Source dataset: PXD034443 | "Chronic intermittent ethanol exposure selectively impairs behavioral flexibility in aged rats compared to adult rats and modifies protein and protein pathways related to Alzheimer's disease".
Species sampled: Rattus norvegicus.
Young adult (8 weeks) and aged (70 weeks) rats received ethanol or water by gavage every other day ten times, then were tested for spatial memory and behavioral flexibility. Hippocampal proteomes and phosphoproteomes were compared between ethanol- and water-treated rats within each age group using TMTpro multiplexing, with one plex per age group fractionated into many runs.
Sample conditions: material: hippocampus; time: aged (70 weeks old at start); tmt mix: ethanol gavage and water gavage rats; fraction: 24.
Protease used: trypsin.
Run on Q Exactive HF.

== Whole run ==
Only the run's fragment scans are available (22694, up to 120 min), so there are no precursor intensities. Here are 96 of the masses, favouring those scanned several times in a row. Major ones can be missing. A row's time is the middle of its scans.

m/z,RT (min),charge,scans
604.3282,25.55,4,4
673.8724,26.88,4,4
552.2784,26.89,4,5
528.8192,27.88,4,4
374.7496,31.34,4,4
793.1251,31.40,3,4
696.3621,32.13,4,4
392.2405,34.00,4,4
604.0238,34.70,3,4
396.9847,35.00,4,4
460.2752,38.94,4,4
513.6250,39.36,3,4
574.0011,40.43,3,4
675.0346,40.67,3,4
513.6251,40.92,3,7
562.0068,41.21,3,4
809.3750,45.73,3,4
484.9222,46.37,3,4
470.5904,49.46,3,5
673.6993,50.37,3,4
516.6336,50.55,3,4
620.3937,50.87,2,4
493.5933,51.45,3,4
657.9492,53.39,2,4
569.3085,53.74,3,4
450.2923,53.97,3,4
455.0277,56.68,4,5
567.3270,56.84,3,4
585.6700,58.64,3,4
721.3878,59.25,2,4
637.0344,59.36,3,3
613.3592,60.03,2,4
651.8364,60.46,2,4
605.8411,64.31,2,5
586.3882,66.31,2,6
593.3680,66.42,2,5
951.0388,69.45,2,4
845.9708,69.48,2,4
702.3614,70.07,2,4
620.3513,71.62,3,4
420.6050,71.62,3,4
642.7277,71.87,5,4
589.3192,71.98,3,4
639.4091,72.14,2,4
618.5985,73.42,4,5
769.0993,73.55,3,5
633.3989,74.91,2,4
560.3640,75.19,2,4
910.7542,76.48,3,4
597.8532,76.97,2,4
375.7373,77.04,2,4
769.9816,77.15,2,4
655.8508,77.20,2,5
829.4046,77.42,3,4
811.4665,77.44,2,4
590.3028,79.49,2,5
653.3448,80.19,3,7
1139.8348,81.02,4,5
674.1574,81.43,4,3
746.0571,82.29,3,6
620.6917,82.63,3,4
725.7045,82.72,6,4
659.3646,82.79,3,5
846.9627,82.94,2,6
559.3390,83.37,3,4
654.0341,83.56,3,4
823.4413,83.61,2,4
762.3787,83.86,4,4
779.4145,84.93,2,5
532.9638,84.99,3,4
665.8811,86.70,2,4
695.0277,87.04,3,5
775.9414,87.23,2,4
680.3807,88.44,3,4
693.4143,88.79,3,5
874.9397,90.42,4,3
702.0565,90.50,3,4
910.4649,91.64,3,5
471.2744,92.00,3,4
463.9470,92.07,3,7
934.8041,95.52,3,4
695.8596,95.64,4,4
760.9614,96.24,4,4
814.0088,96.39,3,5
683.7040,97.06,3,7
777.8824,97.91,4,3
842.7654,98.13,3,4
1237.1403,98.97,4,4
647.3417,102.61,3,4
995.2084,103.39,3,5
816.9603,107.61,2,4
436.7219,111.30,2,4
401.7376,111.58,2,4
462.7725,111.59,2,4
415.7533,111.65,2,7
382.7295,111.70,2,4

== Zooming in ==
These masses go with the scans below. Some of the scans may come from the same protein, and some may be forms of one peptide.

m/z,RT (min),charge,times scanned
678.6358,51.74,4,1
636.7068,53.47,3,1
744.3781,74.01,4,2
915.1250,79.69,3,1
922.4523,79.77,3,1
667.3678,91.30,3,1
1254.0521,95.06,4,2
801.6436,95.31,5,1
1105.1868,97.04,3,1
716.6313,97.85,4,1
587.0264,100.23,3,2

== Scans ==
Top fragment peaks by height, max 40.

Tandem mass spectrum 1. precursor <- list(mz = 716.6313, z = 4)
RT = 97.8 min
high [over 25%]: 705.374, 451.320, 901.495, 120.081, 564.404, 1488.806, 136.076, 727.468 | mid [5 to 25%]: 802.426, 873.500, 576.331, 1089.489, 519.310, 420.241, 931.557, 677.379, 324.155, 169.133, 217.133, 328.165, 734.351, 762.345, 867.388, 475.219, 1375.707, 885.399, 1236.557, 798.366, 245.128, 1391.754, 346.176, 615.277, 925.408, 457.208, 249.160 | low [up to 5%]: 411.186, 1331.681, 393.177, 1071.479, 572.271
Candidate: [TMTpro]-DVGEPVPFTEPPESFGFYIK[TMTpro] (secure, 99%)
Source protein: Leucine-rich PPR motif-containing protein, mitochondrial (Lrpprc, Q5SGE0)
What each peak is: imm(F) (120.081), imm(Y) (136.076), PF-CO internal (217.133), PF internal (245.128), EPP internal (324.155), PFT-H2O internal (328.165), PFT internal (346.176), PPES internal (411.186), b1 (420.241), y1 (451.320), PFTE internal (475.219), b2 (519.310), y2 (564.404), PFTEP internal (572.271), b3 (576.331), PPESFG internal (615.277), a4 (677.379), b4 (705.374), y3 (727.468), b5 (802.426), a6 (873.500), b6 (901.495), y5 (931.557), b10 (1375.707), y9 (1391.754), y10 (1488.806)

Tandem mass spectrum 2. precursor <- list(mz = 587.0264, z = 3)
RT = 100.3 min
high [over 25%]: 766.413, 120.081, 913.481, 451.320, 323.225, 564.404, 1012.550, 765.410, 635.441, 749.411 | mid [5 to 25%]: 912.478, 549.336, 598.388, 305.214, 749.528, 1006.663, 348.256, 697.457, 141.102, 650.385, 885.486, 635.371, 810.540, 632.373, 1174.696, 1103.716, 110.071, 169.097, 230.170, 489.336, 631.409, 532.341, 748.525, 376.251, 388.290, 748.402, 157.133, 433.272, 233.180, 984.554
Candidate: [TMTpro]-PFTDFVLALK[TMTpro] (secure, 99%)
Source protein: Mitochondrial chaperone BCS1 (Bcs1l, A6JVV4)
What each peak is: imm(F) (120.081), whole tag (305.214), y1 (451.320), b2 (549.336), y2 (564.404), b3-H2O (632.373), y3 (635.441), b3 (650.385), y4 (748.525), b4 (765.410), b5 (912.478)

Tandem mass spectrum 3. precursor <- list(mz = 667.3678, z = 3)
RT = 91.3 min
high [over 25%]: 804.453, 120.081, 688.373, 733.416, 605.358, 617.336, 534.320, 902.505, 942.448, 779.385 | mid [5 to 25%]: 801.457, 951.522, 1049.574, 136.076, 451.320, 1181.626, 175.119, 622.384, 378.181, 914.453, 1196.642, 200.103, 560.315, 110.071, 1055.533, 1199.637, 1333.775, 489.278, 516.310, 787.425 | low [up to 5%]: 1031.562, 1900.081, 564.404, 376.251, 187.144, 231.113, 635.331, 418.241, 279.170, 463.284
Candidate: [TMTpro]-ASAAQAFFTIAGAASGVR (secure, 99%)
Source protein: Ectonucleoside triphosphate diphosphohydrolase 6 (Entpd6, Q9ER31)
What each peak is: imm(F) (120.081), y1 (175.119), AQ internal (200.103), b1 (376.251), y4 (418.241), b2 (463.284), y5 (489.278), b3-H2O (516.310), b3 (534.320), y6 (560.315), b4 (605.358), y7 (617.336), y8 (688.373), b5 (733.416), b6-NH3 (787.425), y9 (801.457), b6 (804.453), y10 (902.505), b7 (951.522), y11-H2O (1031.562), y11 (1049.574), b9-H2O (1181.626), y12 (1196.642), b9 (1199.637)

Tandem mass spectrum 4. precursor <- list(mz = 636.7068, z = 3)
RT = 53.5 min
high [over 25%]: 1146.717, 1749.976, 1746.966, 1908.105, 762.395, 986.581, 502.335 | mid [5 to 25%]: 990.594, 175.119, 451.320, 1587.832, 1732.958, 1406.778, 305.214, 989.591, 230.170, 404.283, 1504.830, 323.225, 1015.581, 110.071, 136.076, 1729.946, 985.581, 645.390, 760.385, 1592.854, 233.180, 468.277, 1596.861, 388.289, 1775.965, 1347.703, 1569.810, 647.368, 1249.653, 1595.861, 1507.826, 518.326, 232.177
Candidate: [TMTpro]-VNEDPK[TMTpro]DTLLR (secure, 99%)
Source protein: Kinesin-like protein KIF3C (Kif3c, O55165)
What each peak is: y1 (175.119), whole tag (305.214), b1 (404.283), y4 (502.335), b2 (518.326), DPK[TMTpro] internal (645.390), b3 (647.368), b4 (762.395), y7 (1146.717), b7 (1406.778), y10 (1504.830), b8 (1507.826), p (1908.105)

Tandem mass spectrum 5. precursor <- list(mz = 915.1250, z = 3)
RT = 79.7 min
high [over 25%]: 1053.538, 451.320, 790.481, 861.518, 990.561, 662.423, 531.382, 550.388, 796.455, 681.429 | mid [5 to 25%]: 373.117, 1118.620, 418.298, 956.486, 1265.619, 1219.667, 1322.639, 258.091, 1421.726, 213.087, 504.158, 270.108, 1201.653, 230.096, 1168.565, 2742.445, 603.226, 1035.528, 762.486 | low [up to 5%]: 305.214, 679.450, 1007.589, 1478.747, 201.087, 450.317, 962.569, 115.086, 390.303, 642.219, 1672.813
Candidate: [TMTpro]-LLMQAEQTSDGPDPC[Carbamidomethyl]DMVK[TMTpro] (secure, 99%)
Source protein: Voltage-dependent calcium channel subunit alpha-2/delta-1 (Cacna2d1, P54290)
What each peak is: AE internal (201.087), PD internal (213.087), PC[Carbamidomethyl]-CO internal (230.096), PC[Carbamidomethyl] internal (258.091), DGP internal (270.108), whole tag (305.214), DPC[Carbamidomethyl] internal (373.117), a1 (390.303), b1 (418.298), y1 (451.320), PC[Carbamidomethyl]DM internal (504.158), b2 (531.382), y2 (550.388), PC[Carbamidomethyl]DMV internal (603.226), b3 (662.423), y3 (681.429), a4 (762.486), b4 (790.481), y4 (796.455), b5 (861.518), y5 (956.486), a6 (962.569), b6 (990.561), y6-H2O (1035.528), y6 (1053.538), b7 (1118.620), y7 (1168.565), b8-H2O (1201.653), b8 (1219.667), y8 (1265.619), y9 (1322.639), b10 (1421.726), b11 (1478.747), b13-H2O (1672.813)

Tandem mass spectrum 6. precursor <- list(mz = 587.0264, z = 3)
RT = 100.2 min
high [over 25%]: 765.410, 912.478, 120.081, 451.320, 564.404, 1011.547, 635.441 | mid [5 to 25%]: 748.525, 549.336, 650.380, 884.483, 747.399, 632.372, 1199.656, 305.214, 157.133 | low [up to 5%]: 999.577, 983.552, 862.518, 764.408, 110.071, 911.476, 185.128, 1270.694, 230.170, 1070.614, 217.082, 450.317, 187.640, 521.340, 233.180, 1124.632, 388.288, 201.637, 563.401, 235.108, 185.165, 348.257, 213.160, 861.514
Same precursor as scan 2 and at about the same time. The peaks in common include scan 2's b2, b3, b4, b5, y1, y2, y3 and y4.
Candidate: [TMTpro]-PFTDFVLALK[TMTpro] (secure, 99%)
Source protein: Mitochondrial chaperone BCS1 (Bcs1l, A6JVV4)
What each peak is: imm(F) (120.081), LA-CO internal (157.133), LA internal (185.128), VL-CO internal (185.165), VL internal (213.160), TD internal (217.082), whole tag (305.214), y1 (451.320), a2 (521.340), b2 (549.336), y2 (564.404), b3-H2O (632.372), y3 (635.441), b3 (650.380), b4-H2O (747.399), y4 (748.525), b4 (765.410), a5 (884.483), b5 (912.478), a6 (983.552), b6 (1011.547), b7 (1124.632)

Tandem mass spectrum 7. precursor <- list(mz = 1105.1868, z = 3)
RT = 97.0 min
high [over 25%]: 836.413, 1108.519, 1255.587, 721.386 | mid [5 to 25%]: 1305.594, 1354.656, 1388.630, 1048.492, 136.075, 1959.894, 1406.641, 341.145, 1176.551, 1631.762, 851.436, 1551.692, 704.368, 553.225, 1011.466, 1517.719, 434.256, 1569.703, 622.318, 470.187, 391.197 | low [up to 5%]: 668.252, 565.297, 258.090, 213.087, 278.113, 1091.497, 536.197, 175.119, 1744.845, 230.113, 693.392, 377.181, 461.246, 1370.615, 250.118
Candidate: [TMTpro]-EMGVDPDQETYINYVFPC[Carbamidomethyl]FGSVQSAR (secure, 99%)
Source protein: Leucine-rich PPR motif-containing protein, mitochondrial (Lrpprc, Q5SGE0)
What each peak is: imm(Y) (136.075), y1 (175.119), DP internal (213.087), NY-CO internal (250.118), PC[Carbamidomethyl] internal (258.090), NY internal (278.113), PDQ internal (341.145), NYV internal (377.181), YIN internal (391.197), b1 (434.256), y4 (461.246), PDQE internal (470.187), b2 (565.297), b3 (622.318), a4 (693.392), y7 (704.368), b4 (721.386), b5 (836.413), y8 (851.436), y9 (1011.466), b7 (1048.492), y10-NH3 (1091.497), y10 (1108.519), b8 (1176.551), y11 (1255.587), b9 (1305.594), y12 (1354.656), b10-H2O (1388.630), b10 (1406.641), y13 (1517.719), b11-H2O (1551.692), b11 (1569.703), y14 (1631.762), y15 (1744.845), b14 (1959.894)

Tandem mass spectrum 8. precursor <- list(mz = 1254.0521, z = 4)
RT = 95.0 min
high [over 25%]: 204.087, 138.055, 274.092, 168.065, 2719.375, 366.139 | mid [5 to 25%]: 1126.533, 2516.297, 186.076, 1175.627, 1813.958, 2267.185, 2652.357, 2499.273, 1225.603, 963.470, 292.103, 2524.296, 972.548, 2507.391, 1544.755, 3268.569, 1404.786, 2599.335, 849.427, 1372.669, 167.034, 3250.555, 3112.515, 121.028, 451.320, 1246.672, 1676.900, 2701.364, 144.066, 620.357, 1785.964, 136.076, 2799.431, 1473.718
Candidate: [TMTpro]-SLDNDNYVFTAPYFNK[TMTpro] plus an N-glycan near 2497 Da; its composition is open (probable, 90%)
Source protein: Voltage-dependent calcium channel subunit alpha-2/delta-1 (Cacna2d1, P54290)
What each peak is: imm(Y) (136.076), HexNAc fragment (138.055), HexNAc fragment (144.066), HexNAc-2H2O (168.065), HexNAc-H2O (186.076), HexNAc (204.087), HexHexNAc (366.139), y1 (451.320), b3 (620.357), b5 (849.427), b6 (963.470), y5 (972.548), b7 (1126.533), b8 (1225.603), b9 (1372.669), b10 (1473.718), b11 (1544.755), Y0 (2516.297), Y1 (2719.375)

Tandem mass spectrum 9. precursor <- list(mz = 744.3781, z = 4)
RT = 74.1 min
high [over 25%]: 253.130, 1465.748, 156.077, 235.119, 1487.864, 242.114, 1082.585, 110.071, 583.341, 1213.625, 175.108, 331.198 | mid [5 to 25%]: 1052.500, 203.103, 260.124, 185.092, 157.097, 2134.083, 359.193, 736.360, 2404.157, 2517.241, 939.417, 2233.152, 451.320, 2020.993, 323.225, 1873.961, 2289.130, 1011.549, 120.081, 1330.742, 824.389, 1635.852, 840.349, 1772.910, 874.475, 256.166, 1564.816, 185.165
Candidate: no peptide assigned

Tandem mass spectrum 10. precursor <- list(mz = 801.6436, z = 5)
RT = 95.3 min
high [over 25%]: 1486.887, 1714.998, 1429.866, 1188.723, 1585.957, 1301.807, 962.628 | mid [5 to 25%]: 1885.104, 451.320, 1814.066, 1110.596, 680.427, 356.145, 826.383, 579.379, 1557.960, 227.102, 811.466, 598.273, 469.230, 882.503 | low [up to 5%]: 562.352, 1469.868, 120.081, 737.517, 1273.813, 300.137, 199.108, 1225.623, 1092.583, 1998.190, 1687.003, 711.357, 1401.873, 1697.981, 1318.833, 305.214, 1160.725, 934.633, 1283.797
Candidate: [TMTpro]-K[TMTpro]GPAPELQGVEVALAPEELELDPMAMTQK[TMTpro] (secure, 99%)
Source protein: Splicing factor 3b, subunit 2 (Predicted), isoform CRA_a (Sf3b2, A6HZ38)
What each peak is: PE-CO internal (199.108), PE internal (227.102), PMA internal (300.137), whole tag (305.214), PEE internal (356.145), y1 (451.320), PEEL internal (469.230), y2-NH3 (562.352), y2 (579.379), PEELE internal (598.273), y3 (680.427), PEELEL internal (711.357), b1 (737.517), y4 (811.466), y5 (882.503), a4 (934.633), b4 (962.628), y7-H2O (1092.583), y7 (1110.596), a6 (1160.725), b6 (1188.723), y8 (1225.623), a7 (1273.813), b7-H2O (1283.797), b7 (1301.807), a8 (1401.873), b8 (1429.866), b9-NH3 (1469.868), b9 (1486.887), a10 (1557.960), b10 (1585.957), a11 (1687.003), b11-NH3 (1697.981), b11 (1714.998), b12 (1814.066), b13 (1885.104), b14 (1998.190)

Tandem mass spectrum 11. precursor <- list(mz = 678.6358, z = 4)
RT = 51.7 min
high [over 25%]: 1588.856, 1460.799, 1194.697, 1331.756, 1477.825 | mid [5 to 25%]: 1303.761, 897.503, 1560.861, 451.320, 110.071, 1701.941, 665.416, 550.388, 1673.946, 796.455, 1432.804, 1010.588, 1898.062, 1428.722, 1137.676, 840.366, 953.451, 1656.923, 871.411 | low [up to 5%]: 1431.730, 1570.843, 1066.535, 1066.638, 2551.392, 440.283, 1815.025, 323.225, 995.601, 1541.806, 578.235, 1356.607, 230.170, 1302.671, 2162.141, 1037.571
Candidate: [TMTpro]-K[TMTpro]EEAAGHEQILTMDVK[TMTpro] (secure, 99%)
Source protein: Kinesin-like protein KIF3C (Kif3c, O55165)
What each peak is: imm(H) (110.071), y1 (451.320), y2 (550.388), y3 (665.416), y4 (796.455), y5 (897.503), b3 (995.601), y6 (1010.588), b4 (1066.638), b5 (1137.676), b6 (1194.697), a7 (1303.761), b7 (1331.756), a8 (1432.804), b8 (1460.799), a9 (1560.861), b9-H2O (1570.843), b9 (1588.856), a10 (1673.946), b10 (1701.941), b11 (1815.025), b12-H2O (1898.062), b14 (2162.141)
Probably mixed in: [TMTpro]-YSNSDVIIYVGC[Carbamidomethyl]GER, charge 3, m/z 679.34; its peaks: y5 (578.235), y7 (840.366), b5 (871.411), y8 (953.451), y9 (1066.535)

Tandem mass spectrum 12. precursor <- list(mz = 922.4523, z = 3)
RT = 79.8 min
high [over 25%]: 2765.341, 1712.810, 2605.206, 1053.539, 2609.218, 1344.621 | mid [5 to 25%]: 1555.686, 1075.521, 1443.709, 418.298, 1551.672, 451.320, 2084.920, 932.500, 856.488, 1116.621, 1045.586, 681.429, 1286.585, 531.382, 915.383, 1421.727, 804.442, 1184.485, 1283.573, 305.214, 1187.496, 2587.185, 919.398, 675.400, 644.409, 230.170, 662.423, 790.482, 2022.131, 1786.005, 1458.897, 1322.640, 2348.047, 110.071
Candidate: [TMTpro]-LLMQAEQTSDGPDPC[Carbamidomethyl]DMVK[TMTpro] with a sodium ion in place of a proton (+21.982 Da) (unlocalised) (uncertain, 40%)
Source protein: Voltage-dependent calcium channel subunit alpha-2/delta-1 (Cacna2d1, P54290), if the peptide is right
What each peak is: whole tag (305.214), b1 (418.298), y1 (451.320), b2 (531.382), b3-H2O (644.409), b3 (662.423), y3 (681.429), b4 (790.482), y6 (1053.539), y9 (1322.640), b10 (1443.709), b13 (1712.810), b16 (2084.920), y18 (2348.047), p (2765.341)

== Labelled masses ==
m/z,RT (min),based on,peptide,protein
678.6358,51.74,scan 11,[TMTpro]-K[TMTpro]EEAAGHEQILTMDVK[TMTpro],Kif3c
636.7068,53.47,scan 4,[TMTpro]-VNEDPK[TMTpro]DTLLR,Kif3c
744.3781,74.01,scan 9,unknown,-
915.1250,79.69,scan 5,[TMTpro]-LLMQAEQTSDGPDPC[Carbamidomethyl]DMVK[TMTpro],Cacna2d1
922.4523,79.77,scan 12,"[TMTpro]-LLMQAEQTSDGPDPC[Carbamidomethyl]DMVK[TMTpro] plus a sodium ion in place of a proton (+21.982 Da), site not determined (only a guess)","Cacna2d1, if the peptide is right"
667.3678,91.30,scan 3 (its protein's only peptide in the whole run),[TMTpro]-ASAAQAFFTIAGAASGVR,Entpd6 (rests on one peptide)
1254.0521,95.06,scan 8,"[TMTpro]-SLDNDNYVFTAPYFNK[TMTpro] with an N-glycan of about 2497 Da, composition not settled",Cacna2d1
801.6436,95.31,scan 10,[TMTpro]-K[TMTpro]GPAPELQGVEVALAPEELELDPMAMTQK[TMTpro],Sf3b2
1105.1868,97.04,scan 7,[TMTpro]-EMGVDPDQETYINYVFPC[Carbamidomethyl]FGSVQSAR,Lrpprc
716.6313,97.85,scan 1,[TMTpro]-DVGEPVPFTEPPESFGFYIK[TMTpro],Lrpprc
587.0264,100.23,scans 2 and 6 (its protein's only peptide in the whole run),[TMTpro]-PFTDFVLALK[TMTpro],Bcs1l (rests on one peptide)

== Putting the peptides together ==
- Scans 1 and 7: 2 peptides of Leucine-rich PPR motif-containing protein, mitochondrial (Lrpprc, Q5SGE0). These scans cover residues 466-491 and 1363-1382 of its 1392 residues.
- Scans 4 and 11: 2 peptides of Kinesin-like protein KIF3C (Kif3c, O55165). These scans cover residues 23-38 and 373-383 of its 796 residues.
- Scans 5 and 8: 2 peptides of Voltage-dependent calcium channel subunit alpha-2/delta-1 (Cacna2d1, P54290). These scans cover residues 755-770 and 1018-1036 of its 1091 residues. Scan 12 may belong here too.